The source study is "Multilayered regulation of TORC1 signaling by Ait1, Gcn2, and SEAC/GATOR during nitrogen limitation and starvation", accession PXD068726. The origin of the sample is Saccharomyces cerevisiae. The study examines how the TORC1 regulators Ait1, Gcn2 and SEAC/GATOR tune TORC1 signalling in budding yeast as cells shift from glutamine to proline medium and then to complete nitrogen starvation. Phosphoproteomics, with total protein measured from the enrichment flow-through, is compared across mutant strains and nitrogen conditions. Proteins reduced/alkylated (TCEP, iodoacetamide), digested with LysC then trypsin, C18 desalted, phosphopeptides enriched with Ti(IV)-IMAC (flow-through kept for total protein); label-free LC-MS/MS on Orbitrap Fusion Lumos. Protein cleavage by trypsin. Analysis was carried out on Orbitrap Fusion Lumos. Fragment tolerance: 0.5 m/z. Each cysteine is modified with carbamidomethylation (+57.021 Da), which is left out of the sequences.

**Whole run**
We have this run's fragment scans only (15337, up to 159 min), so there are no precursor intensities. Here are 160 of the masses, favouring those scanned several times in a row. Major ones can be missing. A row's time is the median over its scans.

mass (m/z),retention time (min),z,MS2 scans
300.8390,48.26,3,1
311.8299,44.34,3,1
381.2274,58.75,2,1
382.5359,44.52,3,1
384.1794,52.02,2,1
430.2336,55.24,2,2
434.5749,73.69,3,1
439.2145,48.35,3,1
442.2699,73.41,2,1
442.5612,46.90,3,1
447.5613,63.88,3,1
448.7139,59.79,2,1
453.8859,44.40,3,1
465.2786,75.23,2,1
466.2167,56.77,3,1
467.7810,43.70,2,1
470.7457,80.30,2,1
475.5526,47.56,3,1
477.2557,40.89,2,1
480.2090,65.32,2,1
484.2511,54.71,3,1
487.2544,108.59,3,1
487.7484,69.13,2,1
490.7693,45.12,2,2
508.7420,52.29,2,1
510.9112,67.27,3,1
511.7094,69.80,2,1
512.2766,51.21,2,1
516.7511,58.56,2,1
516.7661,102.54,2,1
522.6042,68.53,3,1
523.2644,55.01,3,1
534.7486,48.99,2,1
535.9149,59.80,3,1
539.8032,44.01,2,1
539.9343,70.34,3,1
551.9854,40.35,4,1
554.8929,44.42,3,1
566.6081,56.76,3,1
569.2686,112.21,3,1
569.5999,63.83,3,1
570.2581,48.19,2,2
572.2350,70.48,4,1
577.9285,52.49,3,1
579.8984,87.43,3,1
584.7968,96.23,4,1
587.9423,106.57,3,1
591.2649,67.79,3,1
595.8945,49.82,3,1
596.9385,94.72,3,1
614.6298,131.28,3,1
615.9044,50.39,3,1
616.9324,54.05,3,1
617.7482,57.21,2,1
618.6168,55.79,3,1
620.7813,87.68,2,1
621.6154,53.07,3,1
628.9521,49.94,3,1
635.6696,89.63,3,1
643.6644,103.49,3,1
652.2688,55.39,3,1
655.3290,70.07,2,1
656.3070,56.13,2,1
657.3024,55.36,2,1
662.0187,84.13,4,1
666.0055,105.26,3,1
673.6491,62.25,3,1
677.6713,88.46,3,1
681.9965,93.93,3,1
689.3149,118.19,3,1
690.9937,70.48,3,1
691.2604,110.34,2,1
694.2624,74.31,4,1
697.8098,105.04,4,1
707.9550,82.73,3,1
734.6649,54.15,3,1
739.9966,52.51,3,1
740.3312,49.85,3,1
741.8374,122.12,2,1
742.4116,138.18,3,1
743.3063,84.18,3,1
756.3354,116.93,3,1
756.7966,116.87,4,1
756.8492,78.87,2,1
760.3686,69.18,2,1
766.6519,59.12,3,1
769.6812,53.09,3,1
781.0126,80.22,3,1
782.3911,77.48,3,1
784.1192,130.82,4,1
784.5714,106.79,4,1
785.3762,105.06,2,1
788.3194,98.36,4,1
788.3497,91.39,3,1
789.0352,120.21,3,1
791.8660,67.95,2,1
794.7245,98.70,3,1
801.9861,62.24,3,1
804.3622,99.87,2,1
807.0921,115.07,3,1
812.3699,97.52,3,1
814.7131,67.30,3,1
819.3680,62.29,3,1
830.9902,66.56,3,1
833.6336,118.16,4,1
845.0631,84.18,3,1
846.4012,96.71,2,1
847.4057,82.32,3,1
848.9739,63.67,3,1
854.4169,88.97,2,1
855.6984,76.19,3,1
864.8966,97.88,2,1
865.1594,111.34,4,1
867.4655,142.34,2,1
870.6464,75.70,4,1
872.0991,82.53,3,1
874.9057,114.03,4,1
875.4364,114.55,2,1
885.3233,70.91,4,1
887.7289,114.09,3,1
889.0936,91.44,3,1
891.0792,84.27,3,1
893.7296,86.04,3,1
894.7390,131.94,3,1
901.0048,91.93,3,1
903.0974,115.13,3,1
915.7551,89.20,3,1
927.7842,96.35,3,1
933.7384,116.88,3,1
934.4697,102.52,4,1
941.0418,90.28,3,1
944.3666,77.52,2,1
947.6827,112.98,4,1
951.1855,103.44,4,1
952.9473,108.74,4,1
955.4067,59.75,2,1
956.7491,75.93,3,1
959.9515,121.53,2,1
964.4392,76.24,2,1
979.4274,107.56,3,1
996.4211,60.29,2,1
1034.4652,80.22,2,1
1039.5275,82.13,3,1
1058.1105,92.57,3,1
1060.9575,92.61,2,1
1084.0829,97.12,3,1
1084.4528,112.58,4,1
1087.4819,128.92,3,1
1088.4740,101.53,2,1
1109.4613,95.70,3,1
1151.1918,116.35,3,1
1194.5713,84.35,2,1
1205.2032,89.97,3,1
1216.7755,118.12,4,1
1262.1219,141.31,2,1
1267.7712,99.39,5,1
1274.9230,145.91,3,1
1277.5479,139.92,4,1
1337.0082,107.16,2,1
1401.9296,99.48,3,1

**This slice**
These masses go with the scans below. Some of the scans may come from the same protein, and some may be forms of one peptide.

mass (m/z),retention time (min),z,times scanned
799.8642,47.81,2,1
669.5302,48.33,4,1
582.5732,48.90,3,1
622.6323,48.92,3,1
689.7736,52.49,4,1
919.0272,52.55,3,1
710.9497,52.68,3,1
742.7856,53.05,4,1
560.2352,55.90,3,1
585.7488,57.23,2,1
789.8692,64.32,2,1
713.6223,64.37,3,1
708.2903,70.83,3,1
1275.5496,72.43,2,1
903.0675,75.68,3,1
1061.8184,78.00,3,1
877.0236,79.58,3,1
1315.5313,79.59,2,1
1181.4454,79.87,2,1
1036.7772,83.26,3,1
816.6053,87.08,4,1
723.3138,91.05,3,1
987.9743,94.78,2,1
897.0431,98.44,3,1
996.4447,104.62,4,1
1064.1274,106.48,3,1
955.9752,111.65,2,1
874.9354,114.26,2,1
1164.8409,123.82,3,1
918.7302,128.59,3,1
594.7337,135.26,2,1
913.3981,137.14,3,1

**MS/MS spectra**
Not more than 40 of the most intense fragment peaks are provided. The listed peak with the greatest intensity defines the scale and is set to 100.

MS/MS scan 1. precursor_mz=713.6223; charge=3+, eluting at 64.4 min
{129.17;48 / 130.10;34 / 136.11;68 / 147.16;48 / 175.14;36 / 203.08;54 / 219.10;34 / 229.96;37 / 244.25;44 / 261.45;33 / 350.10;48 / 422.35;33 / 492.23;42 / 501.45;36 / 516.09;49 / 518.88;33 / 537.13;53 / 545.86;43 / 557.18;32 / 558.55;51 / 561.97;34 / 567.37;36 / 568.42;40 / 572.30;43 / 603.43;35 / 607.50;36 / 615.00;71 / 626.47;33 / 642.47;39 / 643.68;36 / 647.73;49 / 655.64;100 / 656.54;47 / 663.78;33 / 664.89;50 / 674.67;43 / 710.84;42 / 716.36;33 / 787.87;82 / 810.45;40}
Annotation: y1 (175.14), b2 (203.08), b3 (350.10), y4 (492.23), y6 (716.36), y14++ (810.45)
Top hit: SDFVATSQS[Phospho]GSEM[Oxidation]SHSETR (prob. 35%); SDFVATSQSGS[Phospho]EM[Oxidation]SHSETR (prob. 20%); SDFVATS[Phospho]QSGSEM[Oxidation]SHSETR (prob. 15%); SDFVATSQSGSEM[Oxidation]S[Phospho]HSETR (prob. 10%); none of these (prob. 20%)
The fragments leave the site open.
Source protein: Regulatory protein LEU3 (LEU3, P08638)

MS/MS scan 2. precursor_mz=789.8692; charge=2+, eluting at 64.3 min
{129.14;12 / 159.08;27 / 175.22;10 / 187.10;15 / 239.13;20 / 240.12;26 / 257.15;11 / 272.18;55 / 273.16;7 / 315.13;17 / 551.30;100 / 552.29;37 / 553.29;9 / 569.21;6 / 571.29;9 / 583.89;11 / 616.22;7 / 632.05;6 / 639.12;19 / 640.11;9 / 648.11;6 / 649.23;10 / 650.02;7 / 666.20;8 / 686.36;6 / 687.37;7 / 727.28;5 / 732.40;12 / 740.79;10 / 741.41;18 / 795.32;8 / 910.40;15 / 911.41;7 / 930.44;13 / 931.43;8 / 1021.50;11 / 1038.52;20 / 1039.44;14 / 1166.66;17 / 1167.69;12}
Annotation: a2 (159.08), y1 (175.22), b2 (187.10), y2 (272.18), b3 (315.13), y5-H3PO4 (551.30), y4 (552.29), y9++ (569.21), b5 (571.29), y10-H3PO4++ (583.89), y11-H3PO4++ (648.11), y5 (649.23), b6 (686.36), p-H3PO4++ (740.79), y7-H3PO4 (795.32), y8-H3PO4 (910.40), y8-H3PO4 isotope (911.41), b8 (930.44), b8 isotope (931.43), y9-H3PO4 (1038.52), y9-H3PO4 isotope (1039.44), y10-H3PO4 (1166.66), y10-H3PO4 isotope (1167.69)
Top hit: SVQKQDEDPLS[Phospho]PR (prob. 99%)
Source protein: Protein HBT1 (HBT1, Q07653)

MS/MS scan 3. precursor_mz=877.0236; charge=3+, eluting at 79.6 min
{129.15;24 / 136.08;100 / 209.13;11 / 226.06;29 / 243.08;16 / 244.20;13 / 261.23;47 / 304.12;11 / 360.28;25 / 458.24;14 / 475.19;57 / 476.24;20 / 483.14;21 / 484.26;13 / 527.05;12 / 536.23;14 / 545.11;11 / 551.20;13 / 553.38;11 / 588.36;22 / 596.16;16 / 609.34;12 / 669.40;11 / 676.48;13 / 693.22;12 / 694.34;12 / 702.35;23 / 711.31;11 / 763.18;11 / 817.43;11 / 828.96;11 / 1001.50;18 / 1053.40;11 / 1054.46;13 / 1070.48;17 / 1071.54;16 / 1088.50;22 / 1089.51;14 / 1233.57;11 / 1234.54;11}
Annotation: y1-H2O (129.15), immonium Y (136.08), y2-H2O (243.08), y2 (261.23), b3-H2O (304.12), y3 (360.28), y4-NH3 (458.24), y4 (475.19), y4 isotope (476.24), y5 (588.36), y6 (702.35), y7 (817.43), y9-H3PO4 (1001.50), y10-H3PO4 (1088.50), y10-H3PO4 isotope (1089.51)
Top hit: ASYGSGGNSQNQEYSS[Phospho]DDNIDVNK (prob. 60%); ASYGSGGNSQNQEYS[Phospho]SDDNIDVNK (prob. 20%); none of these (prob. 20%)
The fragments leave the site open.
Source protein: Protein HBT1 (HBT1, Q07653), if the peptide is right

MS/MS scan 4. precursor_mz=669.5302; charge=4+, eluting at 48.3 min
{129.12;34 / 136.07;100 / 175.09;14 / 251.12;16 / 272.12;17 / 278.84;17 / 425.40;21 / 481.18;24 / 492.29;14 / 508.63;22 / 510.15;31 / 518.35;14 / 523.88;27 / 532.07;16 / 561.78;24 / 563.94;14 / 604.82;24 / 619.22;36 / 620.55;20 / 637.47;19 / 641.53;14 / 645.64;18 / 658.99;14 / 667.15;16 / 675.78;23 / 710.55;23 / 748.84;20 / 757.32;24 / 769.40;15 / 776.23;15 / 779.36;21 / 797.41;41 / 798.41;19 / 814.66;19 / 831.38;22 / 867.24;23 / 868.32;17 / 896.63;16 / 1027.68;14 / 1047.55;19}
Annotation: immonium Y (136.07), y1 (175.09), y2 (272.12), y4-H2O (492.29), y4 (510.15), y9++ (518.35), y10++ (561.78), y11++ (619.22), y12++ (675.78), y6 (710.55), y13++ (757.32), b7 (769.40), y7-H2O or y21-H3PO4+++ (779.36), y7 (797.41), y7 isotope (798.41), b8-NH3 (867.24), b8-NH3 isotope (868.32), y15++ (896.63), b9 (1047.55)
Top hit: QNSS[Phospho]KGSDYDYNNSTHSAEHTPR (prob. 35%); QNS[Phospho]SKGSDYDYNNSTHSAEHTPR (prob. 35%); QNSSKGS[Phospho]DYDYNNSTHSAEHTPR (prob. 25%)
The fragments leave the site open.
Source protein: Protein HBT1 (HBT1, Q07653)

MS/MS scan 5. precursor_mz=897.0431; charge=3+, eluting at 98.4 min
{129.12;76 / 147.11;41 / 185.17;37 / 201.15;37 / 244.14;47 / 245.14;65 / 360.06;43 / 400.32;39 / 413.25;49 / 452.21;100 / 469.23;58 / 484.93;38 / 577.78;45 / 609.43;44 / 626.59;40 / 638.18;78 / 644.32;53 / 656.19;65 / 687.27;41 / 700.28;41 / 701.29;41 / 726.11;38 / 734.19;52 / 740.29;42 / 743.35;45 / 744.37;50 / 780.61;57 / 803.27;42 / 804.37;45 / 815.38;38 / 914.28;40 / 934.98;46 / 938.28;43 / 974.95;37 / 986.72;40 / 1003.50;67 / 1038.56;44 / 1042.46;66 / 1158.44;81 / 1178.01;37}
Annotation: y1-H2O (129.12), y1 (147.11), a2 (201.15), b6 (644.32), y6 (656.19), y13++ (701.29), b7 (743.35), y7 (803.27), y17++ (938.28), y10-H3PO4 (1003.50), y11 (1158.44)
Top hit: VEEDGNVADEDDEIGVAQM[Oxidation]ASS[Phospho]PSK at M+1 (prob. 85%); none of these (prob. 15%)
Source protein: Kelch repeat-containing protein 1 (KEL1, P38853)

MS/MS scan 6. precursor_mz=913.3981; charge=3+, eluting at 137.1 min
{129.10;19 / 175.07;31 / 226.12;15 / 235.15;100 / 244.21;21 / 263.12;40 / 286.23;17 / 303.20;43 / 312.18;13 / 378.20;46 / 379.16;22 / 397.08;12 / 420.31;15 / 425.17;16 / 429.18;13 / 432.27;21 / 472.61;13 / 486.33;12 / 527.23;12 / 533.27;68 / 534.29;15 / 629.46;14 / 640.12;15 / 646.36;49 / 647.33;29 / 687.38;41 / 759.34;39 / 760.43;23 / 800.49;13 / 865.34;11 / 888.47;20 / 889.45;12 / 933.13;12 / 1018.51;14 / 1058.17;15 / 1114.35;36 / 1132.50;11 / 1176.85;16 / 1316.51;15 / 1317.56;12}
Annotation: y1 (175.07), a2 (235.15), b2 (263.12), y2-NH3 (286.23), y2 (303.20), b3 (378.20), y3 (432.27), y4 (533.27), y4 isotope (534.29), b5 (640.12), y5 (646.36), y6 (759.34), b7 (865.34), y7 (888.47), y7 isotope (889.45), y9 (1132.50)
Top hit: DFDFDKPMT[Phospho]LNDSDEELLTEQR (prob. 70%); DFDFDKPMTLNDS[Phospho]DEELLTEQR (prob. 30%)
The fragments leave the site open.
Source protein: 60S ribosome subunit biogenesis protein NOP8 (NOP8, Q08287)

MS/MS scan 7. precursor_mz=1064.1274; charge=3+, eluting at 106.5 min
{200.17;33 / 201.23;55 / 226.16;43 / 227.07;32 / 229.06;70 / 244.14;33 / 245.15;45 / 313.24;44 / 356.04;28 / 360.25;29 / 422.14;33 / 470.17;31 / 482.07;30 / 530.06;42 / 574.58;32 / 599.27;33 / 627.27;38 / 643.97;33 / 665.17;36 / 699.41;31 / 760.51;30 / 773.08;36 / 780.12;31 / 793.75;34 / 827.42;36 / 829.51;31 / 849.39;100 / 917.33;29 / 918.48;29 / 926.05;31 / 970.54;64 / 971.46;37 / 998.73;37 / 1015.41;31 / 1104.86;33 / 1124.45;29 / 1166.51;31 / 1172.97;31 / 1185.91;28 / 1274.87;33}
Annotation: b2 (229.06), y3 (422.14), b5 (530.06), y5 (665.17), y21-H3PO4+++ (760.51), y7 (849.39)
Top hit: VEEDGNVADEDDEIGVAQMASS[Phospho]PSKDQFK (prob. 80%); VEEDGNVADEDDEIGVAQMAS[Phospho]SPSKDQFK (prob. 5%)
The fragments leave the site open.
Source protein: Kelch repeat-containing protein 1 (KEL1, P38853)

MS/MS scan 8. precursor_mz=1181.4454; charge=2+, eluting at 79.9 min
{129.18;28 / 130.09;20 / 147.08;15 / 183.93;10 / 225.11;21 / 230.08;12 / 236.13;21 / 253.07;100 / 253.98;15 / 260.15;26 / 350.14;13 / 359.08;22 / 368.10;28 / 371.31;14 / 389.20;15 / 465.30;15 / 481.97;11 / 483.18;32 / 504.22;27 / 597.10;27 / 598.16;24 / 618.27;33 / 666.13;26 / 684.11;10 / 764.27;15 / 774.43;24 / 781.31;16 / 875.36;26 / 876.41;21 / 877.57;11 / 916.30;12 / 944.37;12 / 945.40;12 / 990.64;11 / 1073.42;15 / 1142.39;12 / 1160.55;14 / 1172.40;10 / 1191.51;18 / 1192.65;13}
Annotation: y1 (147.08), a2 (225.11), b2 (253.07), y2 (260.15), b3-H2O (350.14), b3 (368.10), y3 (389.20), b4 (483.18), y4 (504.22), b5 (597.10), y5 (618.27), b6-H3PO4 (666.13), b6 (764.27), y7 (774.43), b7-H3PO4 (781.31), y8 (875.36), b8-H3PO4 (944.37), b9-H3PO4 (1073.42), p-H2O++ (1172.40), y11 (1191.51), y11 isotope (1192.65)
Top hit: DHDDNS[Phospho]DYESNDTGVNDELK (prob. 95%)
Source protein: Putative flavin carrier protein 3 (FLC3, P53121)

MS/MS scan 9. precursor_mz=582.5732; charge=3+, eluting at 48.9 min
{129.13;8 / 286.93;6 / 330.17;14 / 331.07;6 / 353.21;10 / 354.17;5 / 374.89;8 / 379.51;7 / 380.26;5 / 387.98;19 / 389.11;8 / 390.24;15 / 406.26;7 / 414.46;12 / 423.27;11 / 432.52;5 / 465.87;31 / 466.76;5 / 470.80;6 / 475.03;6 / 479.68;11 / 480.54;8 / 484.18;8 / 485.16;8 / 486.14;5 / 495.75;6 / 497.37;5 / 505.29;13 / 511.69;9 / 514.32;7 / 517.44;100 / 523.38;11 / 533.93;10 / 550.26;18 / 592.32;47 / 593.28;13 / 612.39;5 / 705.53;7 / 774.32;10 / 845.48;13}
Annotation: y7-H3PO4++ (387.98), y3 (390.24), b4-H3PO4 (406.26), y8-H3PO4++ (423.27), y4 (505.29), p-H3PO4+++ (550.26), y5 (592.32), y5 isotope (593.28), b11-H2O++ (612.39), y7-H3PO4 (774.32), y8-H3PO4 (845.48)
Top hit: HGKT[Phospho]PSDAS[Phospho]ISDQSR (prob. 65%); HGKTPS[Phospho]DAS[Phospho]ISDQSR (prob. 15%); HGKT[Phospho]PSDASIS[Phospho]DQSR (prob. 10%)
The fragments leave the site open.
Source protein: Kelch repeat-containing protein 1 (KEL1, P38853)

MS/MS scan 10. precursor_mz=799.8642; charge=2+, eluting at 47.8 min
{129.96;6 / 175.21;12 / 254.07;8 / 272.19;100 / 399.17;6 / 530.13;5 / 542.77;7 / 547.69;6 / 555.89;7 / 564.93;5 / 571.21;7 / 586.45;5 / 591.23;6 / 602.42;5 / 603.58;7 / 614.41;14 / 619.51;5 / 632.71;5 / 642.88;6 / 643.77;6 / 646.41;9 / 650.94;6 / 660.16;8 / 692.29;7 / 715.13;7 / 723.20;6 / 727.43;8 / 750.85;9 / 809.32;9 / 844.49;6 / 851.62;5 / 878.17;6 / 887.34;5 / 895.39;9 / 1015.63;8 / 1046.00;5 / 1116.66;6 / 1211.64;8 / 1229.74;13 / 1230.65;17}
Annotation: y1 (175.21), b3-H2O (254.07), y2 or b3 (272.19), y5-NH3 (571.21), a6 (586.45), b6 (614.41), p-H3PO4++ (750.85), b8 (844.49), y8-H3PO4 (887.34), y9-H3PO4 (1015.63), y10-H3PO4 (1116.66), y11-H3PO4 or b12-H3PO4 (1229.74)
Top hit: PSSLTKTES[Phospho]NSDPR (prob. 55%); PSSLTKTESNS[Phospho]DPR (prob. 35%); PSSLTKT[Phospho]ESNSDPR (prob. 5%)
The fragments leave the site open.
Source protein: Polyamine transporter 4 (TPO4, Q12256)

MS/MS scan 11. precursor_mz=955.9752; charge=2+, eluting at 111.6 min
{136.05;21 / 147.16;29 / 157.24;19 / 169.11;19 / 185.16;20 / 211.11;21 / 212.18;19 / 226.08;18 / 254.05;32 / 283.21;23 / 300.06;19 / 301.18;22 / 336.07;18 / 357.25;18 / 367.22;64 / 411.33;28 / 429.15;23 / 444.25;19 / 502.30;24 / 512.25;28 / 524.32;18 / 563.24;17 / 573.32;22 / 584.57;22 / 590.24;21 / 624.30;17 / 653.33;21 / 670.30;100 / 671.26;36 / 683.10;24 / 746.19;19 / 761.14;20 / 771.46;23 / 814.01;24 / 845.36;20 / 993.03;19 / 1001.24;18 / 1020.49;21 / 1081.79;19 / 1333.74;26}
Annotation: immonium Y (136.05), y1 (147.16), b2 (211.11), b4-H3PO4 (367.22), y4 (502.30), y5 (573.32), y6-NH3 (653.33), y6 (670.30), y6 isotope (671.26), y7 (771.46), y12 (1333.74)
Top hit: IPS[Phospho]SIYGDNLTPANQIK (prob. 55%); IPSS[Phospho]IYGDNLTPANQIK (prob. 40%)
The fragments leave the site open.
Source protein: Kelch repeat-containing protein 1 (KEL1, P38853)

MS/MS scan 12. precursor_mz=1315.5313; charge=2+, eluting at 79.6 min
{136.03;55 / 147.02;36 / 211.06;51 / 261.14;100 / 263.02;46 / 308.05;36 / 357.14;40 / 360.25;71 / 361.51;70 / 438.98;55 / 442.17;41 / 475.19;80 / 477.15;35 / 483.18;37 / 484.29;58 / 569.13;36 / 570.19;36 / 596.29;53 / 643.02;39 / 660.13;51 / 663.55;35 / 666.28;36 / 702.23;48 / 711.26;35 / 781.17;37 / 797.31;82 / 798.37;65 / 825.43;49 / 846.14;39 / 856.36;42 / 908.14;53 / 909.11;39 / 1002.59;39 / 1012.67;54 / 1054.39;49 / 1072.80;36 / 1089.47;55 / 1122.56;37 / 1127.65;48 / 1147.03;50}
Annotation: immonium Y (136.03), y1 (147.02), y2 (261.14), y3 (360.25), y4 (475.19), y6 (702.23), b9 (781.17)
Top hit: ASYGSGGNSQNQEYSS[Phospho]DDNIDVNK at M+1 (prob. 30%); ASYGSGGNSQNQEYS[Phospho]SDDNIDVNK at M+1 (prob. 20%); ASY[Phospho]GSGGNSQNQEYSSDDNIDVNK at M+1 (prob. 10%); ASYGSGGNSQNQEY[Phospho]SSDDNIDVNK at M+1 (prob. 5%); none of these (prob. 35%)
The fragments leave the site open.
Source protein: Protein HBT1 (HBT1, Q07653), if the peptide is right

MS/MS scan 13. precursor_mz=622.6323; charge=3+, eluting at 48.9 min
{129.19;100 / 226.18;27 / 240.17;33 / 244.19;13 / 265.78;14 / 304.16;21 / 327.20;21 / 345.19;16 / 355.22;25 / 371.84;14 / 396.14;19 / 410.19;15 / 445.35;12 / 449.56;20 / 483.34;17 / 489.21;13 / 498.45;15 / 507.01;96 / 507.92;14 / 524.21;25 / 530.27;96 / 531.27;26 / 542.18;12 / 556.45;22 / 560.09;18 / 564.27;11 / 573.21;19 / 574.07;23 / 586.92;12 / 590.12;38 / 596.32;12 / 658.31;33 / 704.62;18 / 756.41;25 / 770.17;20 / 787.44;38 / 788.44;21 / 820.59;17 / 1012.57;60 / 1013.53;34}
Annotation: y4++ (265.78), y2 (304.16), b3-H2O (327.20), b3 (345.19), y8++ (507.01), y4 (530.27), y4 isotope (531.27), b5-H2O (542.18), p-H3PO4+++ (590.12), y5 (658.31), b7-H3PO4 (756.41), y6 (787.44), y6 isotope (788.44), y8 (1012.57), y8 isotope (1013.53)
Top hit: TKDQST[Phospho]LPQEKPEER (prob. 55%); TKDQS[Phospho]TLPQEKPEER (prob. 35%); T[Phospho]KDQSTLPQEKPEER (prob. 5%)
The fragments leave the site open.
Source protein: 60S ribosome subunit biogenesis protein NOP8 (NOP8, Q08287)

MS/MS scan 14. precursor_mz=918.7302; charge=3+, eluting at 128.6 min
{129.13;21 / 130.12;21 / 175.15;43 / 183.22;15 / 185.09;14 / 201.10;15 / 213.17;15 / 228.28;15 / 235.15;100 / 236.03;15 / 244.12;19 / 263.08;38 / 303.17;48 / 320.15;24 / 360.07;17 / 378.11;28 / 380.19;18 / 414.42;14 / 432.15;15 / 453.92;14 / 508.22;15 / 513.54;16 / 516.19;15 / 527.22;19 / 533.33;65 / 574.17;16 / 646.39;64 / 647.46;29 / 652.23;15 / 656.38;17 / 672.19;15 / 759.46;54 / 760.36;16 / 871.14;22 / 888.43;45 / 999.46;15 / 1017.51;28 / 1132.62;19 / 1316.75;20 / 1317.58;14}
Annotation: y1 (175.15), a2 (235.15), b2 (263.08), y2 (303.17), b3-H2O (360.07), b3 (378.11), y6++ (380.19), y3 (432.15), y4-NH3 (516.19), y4 (533.33), y5 (646.39), y5 isotope (647.46), y6 (759.46), y6 isotope (760.36), y7 (888.43), y8-H2O (999.46), y8 (1017.51), y9 (1132.62)
Top hit: DFDFDKPM[Oxidation]T[Phospho]LNDSDEELLTEQR (prob. 50%); DFDFDKPM[Oxidation]TLNDS[Phospho]DEELLTEQR (prob. 45%)
The fragments leave the site open.
Source protein: 60S ribosome subunit biogenesis protein NOP8 (NOP8, Q08287)

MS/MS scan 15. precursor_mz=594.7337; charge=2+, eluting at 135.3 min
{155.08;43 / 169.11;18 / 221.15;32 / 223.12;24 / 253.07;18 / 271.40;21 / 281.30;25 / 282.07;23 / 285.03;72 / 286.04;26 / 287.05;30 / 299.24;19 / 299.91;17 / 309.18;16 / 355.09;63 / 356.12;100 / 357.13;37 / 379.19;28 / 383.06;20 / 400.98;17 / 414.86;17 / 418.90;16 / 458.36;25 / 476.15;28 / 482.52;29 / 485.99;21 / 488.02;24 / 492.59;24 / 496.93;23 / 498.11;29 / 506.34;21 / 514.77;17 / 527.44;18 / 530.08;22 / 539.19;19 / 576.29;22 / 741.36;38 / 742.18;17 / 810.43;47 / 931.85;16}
Annotation: a2 (253.07), b2 (281.30), y3 (379.19), y7 (741.36), y7 isotope (742.18), y8-H3PO4 or b7 (810.43)
Top hit: S[Phospho]IS[Phospho]GGTFGFR (prob. 85%); none of these (prob. 15%)
Source protein: Protein HBT1 (HBT1, Q07653)

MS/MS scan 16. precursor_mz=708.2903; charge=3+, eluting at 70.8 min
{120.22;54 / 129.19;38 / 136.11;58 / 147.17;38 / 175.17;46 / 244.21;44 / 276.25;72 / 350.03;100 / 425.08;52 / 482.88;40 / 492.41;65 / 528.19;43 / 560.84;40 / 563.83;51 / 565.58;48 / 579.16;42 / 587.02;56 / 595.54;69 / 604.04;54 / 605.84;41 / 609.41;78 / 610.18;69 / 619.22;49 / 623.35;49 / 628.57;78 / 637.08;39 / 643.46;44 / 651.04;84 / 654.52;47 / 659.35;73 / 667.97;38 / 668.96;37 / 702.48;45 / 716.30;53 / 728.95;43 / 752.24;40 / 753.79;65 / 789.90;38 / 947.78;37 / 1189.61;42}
Annotation: immonium F (120.22), y1 (175.17), y2 (276.25), b3 (350.03), y4 (492.41), y10++ (560.84), p-H2O+++ (702.48), y6 (716.30), y13++ (752.24)
Top hit: SDFVATSQS[Phospho]GSEMSHSETR (prob. 40%); SDFVATS[Phospho]QSGSEMSHSETR (prob. 25%); SDFVATSQSGS[Phospho]EMSHSETR (prob. 20%); SDFVAT[Phospho]SQSGSEMSHSETR (prob. 5%)
The fragments leave the site open.
Source protein: Regulatory protein LEU3 (LEU3, P08638)

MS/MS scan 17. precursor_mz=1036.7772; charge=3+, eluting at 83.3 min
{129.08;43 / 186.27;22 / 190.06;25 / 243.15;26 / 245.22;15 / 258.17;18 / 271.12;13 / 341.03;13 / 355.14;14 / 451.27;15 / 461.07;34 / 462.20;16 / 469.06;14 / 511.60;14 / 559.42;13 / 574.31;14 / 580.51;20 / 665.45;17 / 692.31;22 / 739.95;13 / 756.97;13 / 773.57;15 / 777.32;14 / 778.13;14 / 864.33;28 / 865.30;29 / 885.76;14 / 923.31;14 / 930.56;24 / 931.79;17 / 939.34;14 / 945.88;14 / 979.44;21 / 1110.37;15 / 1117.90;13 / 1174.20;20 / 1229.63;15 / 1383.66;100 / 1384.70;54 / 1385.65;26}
Annotation: b4-NH3 (341.03), y4 (461.07), b5-H2O (469.06), y5-NH3 (559.42), y13++ (692.31), y7 (777.32), y8 (864.33), y18++ (930.56), y9 (979.44), y21++ (1117.90), y11 (1229.63), y13 (1383.66), y13 isotope (1384.70)
Top hit: DGQGEEEQNNFSFGGKPGSYDSNSDSAQR at M+1 (prob. 90%)
Source protein: Protein HBT1 (HBT1, Q07653)

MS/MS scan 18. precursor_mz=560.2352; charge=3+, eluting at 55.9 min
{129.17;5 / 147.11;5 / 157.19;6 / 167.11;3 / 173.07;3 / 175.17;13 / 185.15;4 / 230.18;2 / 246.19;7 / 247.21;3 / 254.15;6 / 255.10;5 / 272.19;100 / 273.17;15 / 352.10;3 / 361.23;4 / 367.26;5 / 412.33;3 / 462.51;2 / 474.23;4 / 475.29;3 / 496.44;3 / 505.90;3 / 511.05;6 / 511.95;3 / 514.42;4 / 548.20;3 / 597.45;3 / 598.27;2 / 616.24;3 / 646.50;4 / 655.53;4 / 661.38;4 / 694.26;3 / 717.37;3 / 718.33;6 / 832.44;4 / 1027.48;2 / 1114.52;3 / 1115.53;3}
Annotation: b2-H2O (167.11), y1 (175.17), b2 (185.15), y2 (272.19), b3 (352.10), b4-H3PO4 (367.26), y4 (474.23), b6 (694.26)
Top hit: PSS[Phospho]LTKTES[Phospho]NSDPR (prob. 35%); PSS[Phospho]LTKTESNS[Phospho]DPR (prob. 15%); PSS[Phospho]LTKT[Phospho]ESNSDPR (prob. 15%); PS[Phospho]SLTKTES[Phospho]NSDPR (prob. 5%); none of these (prob. 30%)
The fragments leave the site open.
Source protein: Polyamine transporter 4 (TPO4, Q12256), if the peptide is right

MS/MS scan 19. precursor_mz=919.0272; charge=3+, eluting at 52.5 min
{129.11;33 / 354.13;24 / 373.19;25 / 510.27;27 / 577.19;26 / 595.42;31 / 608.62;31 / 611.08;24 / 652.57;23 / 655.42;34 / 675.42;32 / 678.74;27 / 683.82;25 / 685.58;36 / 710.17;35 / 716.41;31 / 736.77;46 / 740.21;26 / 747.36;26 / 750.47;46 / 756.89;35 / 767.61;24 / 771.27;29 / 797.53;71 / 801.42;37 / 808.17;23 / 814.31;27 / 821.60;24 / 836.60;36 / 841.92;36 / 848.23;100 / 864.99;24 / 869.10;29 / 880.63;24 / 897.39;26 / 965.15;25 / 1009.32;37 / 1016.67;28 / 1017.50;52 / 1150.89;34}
Annotation: y3 (373.19), y4 (510.27), y6 (710.17), y7 (797.53), b13-H2O++ (808.17)
Top hit: QNS[Phospho]SKGS[Phospho]DYDYNNSTHSAEHTPR (prob. 30%); QNSS[Phospho]KGS[Phospho]DYDYNNSTHSAEHTPR (prob. 20%); QNS[Phospho]S[Phospho]KGSDYDYNNSTHSAEHTPR (prob. 5%); none of these (prob. 45%)
The fragments leave the site open.
Source protein: Protein HBT1 (HBT1, Q07653), if the peptide is right

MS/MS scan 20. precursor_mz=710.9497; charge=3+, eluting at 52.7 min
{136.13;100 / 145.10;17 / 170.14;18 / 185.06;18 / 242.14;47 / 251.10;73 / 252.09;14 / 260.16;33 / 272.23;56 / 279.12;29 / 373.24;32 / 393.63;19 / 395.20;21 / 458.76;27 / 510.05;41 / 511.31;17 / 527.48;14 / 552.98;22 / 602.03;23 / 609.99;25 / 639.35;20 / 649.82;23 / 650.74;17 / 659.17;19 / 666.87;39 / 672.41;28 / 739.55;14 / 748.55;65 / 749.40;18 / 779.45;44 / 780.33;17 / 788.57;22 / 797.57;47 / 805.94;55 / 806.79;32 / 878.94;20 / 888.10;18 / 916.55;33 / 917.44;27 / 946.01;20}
Annotation: immonium Y (136.13), b2 (145.10), b3-H2O (242.14), b3 (260.16), y2 (272.23), y3 (373.24), a4 (395.20), y8-H3PO4++ (458.76), y10-H3PO4++ (552.98), y10++ (602.03), y11-H3PO4++ (609.99), y5 (639.35), y11-H2O++ (649.82), y11++ (659.17), y12-H3PO4++ (666.87), y13-H3PO4++ (748.55), y7-H3PO4 (779.45), y7-H3PO4 isotope (780.33), y13-H2O++ (788.57), y13++ (797.57), y14-H3PO4++ (805.94), y8-H3PO4 (916.55)
Top hit: GSDYDYNNSTHS[Phospho]AEHTPR (prob. 80%); GSDYDYNNS[Phospho]THSAEHTPR (prob. 10%); GSDYDYNNST[Phospho]HSAEHTPR (prob. 5%)
The fragments leave the site open.
Source protein: Protein HBT1 (HBT1, Q07653)

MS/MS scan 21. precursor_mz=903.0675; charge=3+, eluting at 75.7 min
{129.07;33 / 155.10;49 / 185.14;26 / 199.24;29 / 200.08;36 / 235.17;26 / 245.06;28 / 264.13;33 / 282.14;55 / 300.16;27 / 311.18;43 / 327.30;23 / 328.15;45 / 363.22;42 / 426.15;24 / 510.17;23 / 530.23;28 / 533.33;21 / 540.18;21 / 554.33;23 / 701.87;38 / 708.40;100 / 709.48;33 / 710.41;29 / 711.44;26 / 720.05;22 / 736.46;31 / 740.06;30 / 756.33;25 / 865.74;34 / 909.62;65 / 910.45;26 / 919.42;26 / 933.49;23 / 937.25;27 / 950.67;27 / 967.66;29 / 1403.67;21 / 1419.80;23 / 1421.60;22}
Annotation: y1-H2O (129.07), b2 (200.08), a3 (300.16), b3-NH3 (311.18), b3 (328.15), y3 (363.22), b4-NH3 (426.15), y4 (510.17), y9++ (533.33), b5-H2O (554.33), y6 (708.40), y6 isotope (709.48), b7-H2O (756.33), y8-NH3 (933.49), y8 (950.67), y17++ (967.66)
Top hit: QAQDETTPTTVTS[Phospho]SDDNKPTFSEK (prob. 25%); QAQDETTPTTVTSS[Phospho]DDNKPTFSEK (prob. 25%); QAQDETTPTTVT[Phospho]SSDDNKPTFSEK (prob. 15%); QAQDETTPTT[Phospho]VTSSDDNKPTFSEK (prob. 10%); none of these (prob. 25%)
The fragments leave the site open.
Source protein: Putative flavin carrier protein 3 (FLC3, P53121), if the peptide is right

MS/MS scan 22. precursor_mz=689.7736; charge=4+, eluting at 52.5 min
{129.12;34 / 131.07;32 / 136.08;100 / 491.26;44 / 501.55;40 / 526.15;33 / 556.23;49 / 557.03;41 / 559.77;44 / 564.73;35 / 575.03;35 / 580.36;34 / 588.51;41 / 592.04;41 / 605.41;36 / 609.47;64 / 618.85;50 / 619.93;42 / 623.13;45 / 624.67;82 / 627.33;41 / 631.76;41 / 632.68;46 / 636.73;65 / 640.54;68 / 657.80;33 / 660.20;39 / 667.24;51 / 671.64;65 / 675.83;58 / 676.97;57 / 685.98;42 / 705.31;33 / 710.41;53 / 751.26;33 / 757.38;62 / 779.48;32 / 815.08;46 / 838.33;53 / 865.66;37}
Annotation: immonium Y (136.08), y11++ (618.85), y12++ (675.83), y6 (710.41), b7-H3PO4 or b12-H2O++ (751.26), y13++ (757.38), y14++ (815.08)
Top hit: QNSS[Phospho]KGS[Phospho]DYDYNNSTHSAEHTPR at M+1 (prob. 25%); QNS[Phospho]SKGS[Phospho]DYDYNNSTHSAEHTPR at M+1 (prob. 20%); QNS[Phospho]S[Phospho]KGSDYDYNNSTHSAEHTPR at M+1 (prob. 20%); none of these (prob. 35%)
The fragments leave the site open.
Source protein: Protein HBT1 (HBT1, Q07653), if the peptide is right

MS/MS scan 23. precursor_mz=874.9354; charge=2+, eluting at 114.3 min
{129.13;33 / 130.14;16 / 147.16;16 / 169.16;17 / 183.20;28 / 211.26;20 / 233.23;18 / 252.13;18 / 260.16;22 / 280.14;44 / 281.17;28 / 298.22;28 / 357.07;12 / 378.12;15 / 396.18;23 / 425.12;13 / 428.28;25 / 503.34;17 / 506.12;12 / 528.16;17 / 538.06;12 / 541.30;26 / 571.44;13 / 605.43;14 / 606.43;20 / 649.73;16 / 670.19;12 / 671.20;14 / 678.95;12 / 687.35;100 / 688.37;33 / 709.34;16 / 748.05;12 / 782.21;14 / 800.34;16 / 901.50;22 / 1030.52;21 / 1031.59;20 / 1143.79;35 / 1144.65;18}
Annotation: y1-H2O (129.13), y1 (147.16), b2-H2O (211.26), y2 (260.16), b3-H3PO4 (298.22), b3-H2O (378.12), b3 (396.18), y4 (503.34), b5 (606.43), y6 (687.35), y6 isotope (688.37), y7 (800.34), y8 (901.50), y9 (1030.52), y10 (1143.79), y10 isotope (1144.65)
Top hit: NNS[Phospho]PILETLPSNEIK (prob. 99%)
Source protein: Kelch repeat-containing protein 1 (KEL1, P38853)

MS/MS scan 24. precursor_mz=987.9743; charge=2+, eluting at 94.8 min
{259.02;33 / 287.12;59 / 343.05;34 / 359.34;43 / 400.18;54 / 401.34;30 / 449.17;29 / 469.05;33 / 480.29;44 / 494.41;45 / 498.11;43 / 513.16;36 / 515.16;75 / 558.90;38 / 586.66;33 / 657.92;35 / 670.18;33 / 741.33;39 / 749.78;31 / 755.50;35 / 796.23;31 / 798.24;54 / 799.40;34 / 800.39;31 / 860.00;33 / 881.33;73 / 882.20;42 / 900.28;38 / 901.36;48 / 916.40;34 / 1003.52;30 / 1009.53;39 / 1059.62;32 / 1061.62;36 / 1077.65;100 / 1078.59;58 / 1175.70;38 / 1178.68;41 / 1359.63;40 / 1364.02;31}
Annotation: a3 (259.02), b3 (287.12), b4 (400.18), b5-NH3 (498.11), y4 (513.16), b5 (515.16), y7 (798.24), y7 isotope (799.40), y8-H3PO4 or y17-H3PO4++ (881.33), y10-H3PO4 (1077.65), y10 (1175.70), y11-H3PO4 (1178.68)
Top hit: N[Deamidated]GNLDLATPVT[Phospho]PTSHQTK (prob. 45%); NGN[Deamidated]LDLATPVT[Phospho]PTSHQTK (prob. 40%); none of these (prob. 15%)
Source protein: Kelch repeat-containing protein 1 (KEL1, P38853)

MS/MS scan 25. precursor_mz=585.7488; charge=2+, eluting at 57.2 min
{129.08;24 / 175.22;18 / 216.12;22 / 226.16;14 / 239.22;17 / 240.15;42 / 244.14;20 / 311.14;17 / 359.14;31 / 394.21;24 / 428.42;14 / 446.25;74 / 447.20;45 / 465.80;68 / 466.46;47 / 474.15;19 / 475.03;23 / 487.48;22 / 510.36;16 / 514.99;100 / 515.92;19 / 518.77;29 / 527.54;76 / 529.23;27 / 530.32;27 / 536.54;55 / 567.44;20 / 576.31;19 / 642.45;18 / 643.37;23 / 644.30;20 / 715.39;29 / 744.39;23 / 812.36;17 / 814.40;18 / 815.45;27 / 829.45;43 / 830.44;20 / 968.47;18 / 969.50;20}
Annotation: y1 (175.22), a2 (216.12), b2-H2O (226.16), b2 (244.14), y3 (359.14), y4 (474.15), p-H3PO4++ (536.54), y7-H3PO4 (715.39), b7 (812.36), y8-H3PO4 (829.45), y8-H3PO4 isotope (830.44)
Top hit: NENAS[Phospho]TDALR (prob. 55%); NENAST[Phospho]DALR (prob. 40%)
The fragments leave the site open.
Source protein: Putative flavin carrier protein 3 (FLC3, P53121)

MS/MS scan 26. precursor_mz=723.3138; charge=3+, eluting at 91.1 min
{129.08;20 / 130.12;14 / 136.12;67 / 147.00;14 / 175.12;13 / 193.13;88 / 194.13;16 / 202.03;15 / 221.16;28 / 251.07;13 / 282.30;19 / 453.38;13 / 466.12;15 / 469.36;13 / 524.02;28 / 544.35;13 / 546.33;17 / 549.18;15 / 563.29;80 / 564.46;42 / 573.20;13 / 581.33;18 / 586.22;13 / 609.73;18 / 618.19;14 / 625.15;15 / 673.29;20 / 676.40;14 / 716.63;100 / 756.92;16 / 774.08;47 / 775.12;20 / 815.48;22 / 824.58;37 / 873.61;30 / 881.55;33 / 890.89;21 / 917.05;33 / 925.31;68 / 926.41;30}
Annotation: immonium Y (136.12), y1 (175.12), a2 (193.13), b2 (221.16), y5++ (282.30), y4 (466.12), y9++ (524.02), y5-NH3 (546.33), y14+++ (549.18), y5 (563.29), y10++ (581.33), y11++ (625.15), y6 (676.40), y14-H3PO4++ (774.08), y15-H3PO4++ (824.58), y15++ (873.61), y16-H3PO4++ (881.55)
Top hit: GYSNTDS[Phospho]NSDRDVIPGSFR at M+1 (prob. 60%); GYSNTDSNS[Phospho]DRDVIPGSFR at M+1 (prob. 40%)
The fragments leave the site open.
Source protein: Protein HBT1 (HBT1, Q07653)

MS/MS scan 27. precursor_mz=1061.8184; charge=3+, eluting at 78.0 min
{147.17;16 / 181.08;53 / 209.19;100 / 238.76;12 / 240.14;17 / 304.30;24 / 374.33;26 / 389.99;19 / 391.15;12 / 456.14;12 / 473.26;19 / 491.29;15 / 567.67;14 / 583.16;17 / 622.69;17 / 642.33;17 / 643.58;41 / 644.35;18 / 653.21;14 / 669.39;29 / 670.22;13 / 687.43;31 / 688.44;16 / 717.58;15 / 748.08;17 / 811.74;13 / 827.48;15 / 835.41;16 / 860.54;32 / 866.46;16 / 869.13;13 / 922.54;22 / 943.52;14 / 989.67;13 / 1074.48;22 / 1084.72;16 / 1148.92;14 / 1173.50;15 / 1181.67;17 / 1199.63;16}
Annotation: y1 (147.17), a2 (181.08), b2 (209.19), b3-H2O or y3-NH3 (304.30), y5-H3PO4 (491.29), b6 (653.21), y7-H3PO4 (687.43), b8-H2O (835.41), b9-H2O or b29-H3PO4+++ (922.54), b24++ (1148.92), b25++ (1199.63)
Top hit: HALSEDSISHTGNGSSSSPSSASLTPVTS[Phospho]SSK at M+1 (prob. 30%); HALSEDSISHTGNGSSSSPSSASLTPVTSS[Phospho]SK at M+1 (prob. 25%); HALSEDSISHTGNGSSSSPSSASLTPVTSSS[Phospho]K at M+1 (prob. 25%); HALSEDSISHTGNGSSSSPSSASLTPVT[Phospho]SSSK at M+1 (prob. 10%)
The fragments leave the site open.
Source protein: Ubiquitin ligase-binding protein BUL1 (BUL1, P48524)

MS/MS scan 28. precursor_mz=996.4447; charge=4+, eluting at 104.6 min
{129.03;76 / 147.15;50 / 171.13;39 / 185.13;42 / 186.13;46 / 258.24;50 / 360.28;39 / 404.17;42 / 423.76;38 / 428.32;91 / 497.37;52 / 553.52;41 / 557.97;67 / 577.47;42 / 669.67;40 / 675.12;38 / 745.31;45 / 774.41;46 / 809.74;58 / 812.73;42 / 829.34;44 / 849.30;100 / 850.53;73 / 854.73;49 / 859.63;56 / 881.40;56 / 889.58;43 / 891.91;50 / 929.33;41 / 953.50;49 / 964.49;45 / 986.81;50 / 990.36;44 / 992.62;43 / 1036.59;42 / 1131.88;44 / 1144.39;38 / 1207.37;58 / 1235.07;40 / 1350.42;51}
Annotation: y1 (147.15), b2 (171.13), y3-H2O (404.17), b6 (577.47), b8-H2O (774.41), y7 (849.30), y20++ (1131.88)
Top hit: LGTSSMSKVEEDGNVADEDDEIGVAQMASS[Phospho]PSKDQFK at M+1 (prob. 20%); LGTSSMSKVEEDGNVADEDDEIGVAQMAS[Phospho]SPSKDQFK at M+1 (prob. 5%); none of these (prob. 75%)
The fragments leave the site open.
Source protein: Kelch repeat-containing protein 1 (KEL1, P38853), if the peptide is right

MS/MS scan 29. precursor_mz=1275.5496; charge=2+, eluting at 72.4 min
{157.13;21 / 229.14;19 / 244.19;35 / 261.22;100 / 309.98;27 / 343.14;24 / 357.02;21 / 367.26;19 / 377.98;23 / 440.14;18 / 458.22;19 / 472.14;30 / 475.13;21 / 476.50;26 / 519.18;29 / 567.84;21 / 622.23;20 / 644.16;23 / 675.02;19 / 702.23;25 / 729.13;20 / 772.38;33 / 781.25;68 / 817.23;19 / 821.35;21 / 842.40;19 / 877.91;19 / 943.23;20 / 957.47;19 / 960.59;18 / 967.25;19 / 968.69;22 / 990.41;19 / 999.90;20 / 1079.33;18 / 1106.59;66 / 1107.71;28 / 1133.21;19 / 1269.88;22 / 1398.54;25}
Annotation: y2-NH3 (244.19), y2 (261.22), y3-NH3 (343.14), y4-NH3 (458.22), y4 (475.13), y6 (702.23), b9 (781.25), y7 (817.23), y10 (1106.59), y10 isotope (1107.71), y12 (1398.54)
Top hit: ASYGSGGNSQNQEYSSDDNIDVNK at M+1 (prob. 90%)
Source protein: Protein HBT1 (HBT1, Q07653)

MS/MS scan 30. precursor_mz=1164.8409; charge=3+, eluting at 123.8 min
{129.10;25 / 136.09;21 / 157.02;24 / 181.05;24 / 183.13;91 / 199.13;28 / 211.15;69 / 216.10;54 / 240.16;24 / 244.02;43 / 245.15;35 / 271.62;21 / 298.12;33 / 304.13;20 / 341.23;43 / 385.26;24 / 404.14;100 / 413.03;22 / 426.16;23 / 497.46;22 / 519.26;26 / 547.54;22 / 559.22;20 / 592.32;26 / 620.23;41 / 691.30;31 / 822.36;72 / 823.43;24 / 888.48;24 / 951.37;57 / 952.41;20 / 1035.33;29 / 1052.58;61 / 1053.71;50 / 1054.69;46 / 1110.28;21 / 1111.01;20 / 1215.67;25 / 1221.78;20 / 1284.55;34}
Annotation: immonium Y (136.09), y1-H2O (157.02), a2 (216.10), b2 (244.02), b3 (341.23), y4 (404.14), a4 (426.16), y5 (519.26), y6 (620.23), y7 (691.30), y8 (822.36), y8 isotope (823.43), b16++ (888.48), y9 (951.37), y9 isotope (952.41), y10-NH3 (1035.33), y10 (1052.58), y10 isotope (1053.71), y20-H3PO4++ (1110.28), y11 (1215.67), y12-H3PO4 (1284.55)
Top hit: NEPISNSLYSAIKDNEDGYS[Phospho]YTEMATDASAR (prob. 80%); NEPISNSLYS[Phospho]AIKDNEDGYSYTEMATDASAR (prob. 5%); NEPISNS[Phospho]LYSAIKDNEDGYSYTEMATDASAR (prob. 5%)
The fragments leave the site open.
Source protein: Polyamine transporter 4 (TPO4, Q12256)

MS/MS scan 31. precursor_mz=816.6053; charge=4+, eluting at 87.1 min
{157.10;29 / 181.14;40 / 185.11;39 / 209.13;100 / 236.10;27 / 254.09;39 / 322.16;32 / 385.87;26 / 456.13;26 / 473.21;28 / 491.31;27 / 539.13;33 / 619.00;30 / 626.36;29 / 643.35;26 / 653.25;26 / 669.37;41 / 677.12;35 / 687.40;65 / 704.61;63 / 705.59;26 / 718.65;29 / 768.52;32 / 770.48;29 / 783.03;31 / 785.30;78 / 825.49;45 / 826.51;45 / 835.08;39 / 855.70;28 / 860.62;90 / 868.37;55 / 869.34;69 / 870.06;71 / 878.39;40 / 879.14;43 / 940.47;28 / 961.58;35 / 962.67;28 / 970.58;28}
Annotation: a2 (181.14), b2 (209.13), b3 (322.16), y5-H3PO4 (491.31), b6 (653.25), y7-H3PO4 (687.40), b14++ (704.61), y7 (785.30), b17++ (835.08), b18++ (878.39), b9 (940.47), b20++ (970.58)
Top hit: HALSEDSISHTGN[Deamidated]GSSSSPSSAS[Phospho]LTPVTSSS[Phospho]K (prob. 80%); none of these (prob. 20%)
Source protein: Ubiquitin ligase-binding protein BUL1 (BUL1, P48524), if the peptide is right

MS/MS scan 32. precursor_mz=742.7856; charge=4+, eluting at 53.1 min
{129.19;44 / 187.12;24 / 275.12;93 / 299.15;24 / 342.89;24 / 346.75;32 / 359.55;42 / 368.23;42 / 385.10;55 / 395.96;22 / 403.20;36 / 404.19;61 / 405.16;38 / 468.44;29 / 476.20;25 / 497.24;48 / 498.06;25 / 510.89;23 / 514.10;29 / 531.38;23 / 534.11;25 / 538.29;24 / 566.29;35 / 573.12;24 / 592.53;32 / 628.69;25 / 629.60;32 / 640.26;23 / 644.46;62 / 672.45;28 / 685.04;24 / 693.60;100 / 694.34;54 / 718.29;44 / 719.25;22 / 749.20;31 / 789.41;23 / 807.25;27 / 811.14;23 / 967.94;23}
Annotation: y2-NH3 (187.12), y3 or b2 (275.12), b6-H3PO4++ (346.75), b6++ (395.96), y4 or b3 (403.20), b7-H3PO4++ (404.19), b9-H3PO4++ (497.24), a4 (538.29), b4 (566.29), b7-H3PO4 or b20-H2O+++ (807.25), y14++ (811.14), y17++ (967.94)
Top hit: HHQYGS[Phospho]DEGEQDYHDDEQGEEQAGK (prob. 90%)
Source protein: Protein HBT1 (HBT1, Q07653)

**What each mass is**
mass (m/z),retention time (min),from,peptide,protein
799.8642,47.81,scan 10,PSSLTKTES[Phospho]NSDPR (site uncertain),TPO4
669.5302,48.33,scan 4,QNSS[Phospho]KGSDYDYNNSTHSAEHTPR (site uncertain),HBT1
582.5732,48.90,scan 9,HGKT[Phospho]PSDAS[Phospho]ISDQSR (site uncertain),KEL1
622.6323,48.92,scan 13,TKDQST[Phospho]LPQEKPEER (site uncertain),NOP8
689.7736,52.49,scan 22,QNSS[Phospho]KGS[Phospho]DYDYNNSTHSAEHTPR at M+1 (only a guess),"HBT1, if the peptide is right"
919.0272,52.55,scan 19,QNS[Phospho]SKGS[Phospho]DYDYNNSTHSAEHTPR (only a guess),"HBT1, if the peptide is right"
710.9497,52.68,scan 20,GSDYDYNNSTHS[Phospho]AEHTPR (site uncertain),HBT1
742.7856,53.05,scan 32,HHQYGS[Phospho]DEGEQDYHDDEQGEEQAGK,HBT1
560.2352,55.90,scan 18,PSS[Phospho]LTKTES[Phospho]NSDPR (only a guess),"TPO4, if the peptide is right"
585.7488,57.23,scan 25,NENAS[Phospho]TDALR (site uncertain),FLC3
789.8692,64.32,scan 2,SVQKQDEDPLS[Phospho]PR,HBT1
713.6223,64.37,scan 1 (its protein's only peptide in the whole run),SDFVATSQS[Phospho]GSEM[Oxidation]SHSETR (site uncertain),LEU3 (rests on one peptide)
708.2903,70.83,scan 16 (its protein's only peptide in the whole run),SDFVATSQS[Phospho]GSEMSHSETR (site uncertain),LEU3 (rests on one peptide)
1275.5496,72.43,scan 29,ASYGSGGNSQNQEYSSDDNIDVNK at M+1,HBT1
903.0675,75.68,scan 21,QAQDETTPTTVTS[Phospho]SDDNKPTFSEK (only a guess),"FLC3, if the peptide is right"
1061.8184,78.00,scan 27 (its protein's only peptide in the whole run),HALSEDSISHTGNGSSSSPSSASLTPVTS[Phospho]SSK at M+1 (site uncertain),BUL1 (rests on one peptide)
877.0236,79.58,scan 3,ASYGSGGNSQNQEYSS[Phospho]DDNIDVNK (uncertain),"HBT1, if the peptide is right"
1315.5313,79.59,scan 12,ASYGSGGNSQNQEYSS[Phospho]DDNIDVNK at M+1 (only a guess),"HBT1, if the peptide is right"
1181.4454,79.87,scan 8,DHDDNS[Phospho]DYESNDTGVNDELK,FLC3
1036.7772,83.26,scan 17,DGQGEEEQNNFSFGGKPGSYDSNSDSAQR at M+1,HBT1
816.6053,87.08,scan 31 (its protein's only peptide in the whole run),HALSEDSISHTGN[Deamidated]GSSSSPSSAS[Phospho]LTPVTSSS[Phospho]K (uncertain),"BUL1, if the peptide is right (rests on one peptide)"
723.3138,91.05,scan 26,GYSNTDS[Phospho]NSDRDVIPGSFR at M+1 (site uncertain),HBT1
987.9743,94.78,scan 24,N[Deamidated]GNLDLATPVT[Phospho]PTSHQTK (uncertain),KEL1
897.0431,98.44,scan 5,VEEDGNVADEDDEIGVAQM[Oxidation]ASS[Phospho]PSK at M+1,KEL1
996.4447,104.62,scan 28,LGTSSMSKVEEDGNVADEDDEIGVAQMASS[Phospho]PSKDQFK at M+1 (only a guess),"KEL1, if the peptide is right"
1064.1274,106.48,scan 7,VEEDGNVADEDDEIGVAQMASS[Phospho]PSKDQFK (site uncertain),KEL1
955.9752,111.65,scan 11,IPS[Phospho]SIYGDNLTPANQIK (site uncertain),KEL1
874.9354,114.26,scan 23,NNS[Phospho]PILETLPSNEIK,KEL1
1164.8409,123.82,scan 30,NEPISNSLYSAIKDNEDGYS[Phospho]YTEMATDASAR (site uncertain),TPO4
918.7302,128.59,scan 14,DFDFDKPM[Oxidation]T[Phospho]LNDSDEELLTEQR (site uncertain),NOP8
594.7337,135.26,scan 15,S[Phospho]IS[Phospho]GGTFGFR,HBT1
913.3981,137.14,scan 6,DFDFDKPMT[Phospho]LNDSDEELLTEQR (site uncertain),NOP8

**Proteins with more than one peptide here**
- Scans 2, 4, 15, 17, 20, 26, 29 and 32: 8 peptides of Protein HBT1 (HBT1, Q07653). These scans cover residues 10-38, 295-313, 661-673, 842-865, 977-1024 and 1034-1043 of its 1046 residues. Scans 3, 12, 19 and 22 may belong here too.
- Scans 5, 7, 9, 11, 23 and 24: 6 peptides of Kelch repeat-containing protein 1 (KEL1, P38853). These scans cover residues 15-29, 470-487, 594-625 and 668-696 of its 1164 residues. Scan 28 may belong here too.
- Scans 6, 13 and 14: 2 peptides of 60S ribosome subunit biogenesis protein NOP8 (NOP8, Q08287). These scans cover residues 256-277 and 302-316 of its 484 residues.
- Scans 8 and 25: 2 peptides of Putative flavin carrier protein 3 (FLC3, P53121). These scans cover residues 630-649 and 683-692 of its 802 residues. Scan 21 may belong here too.
- Scans 10 and 30: 2 peptides of Polyamine transporter 4 (TPO4, Q12256). These scans cover residues 2-15 and 627-657 of its 659 residues. Scan 18 may belong here too.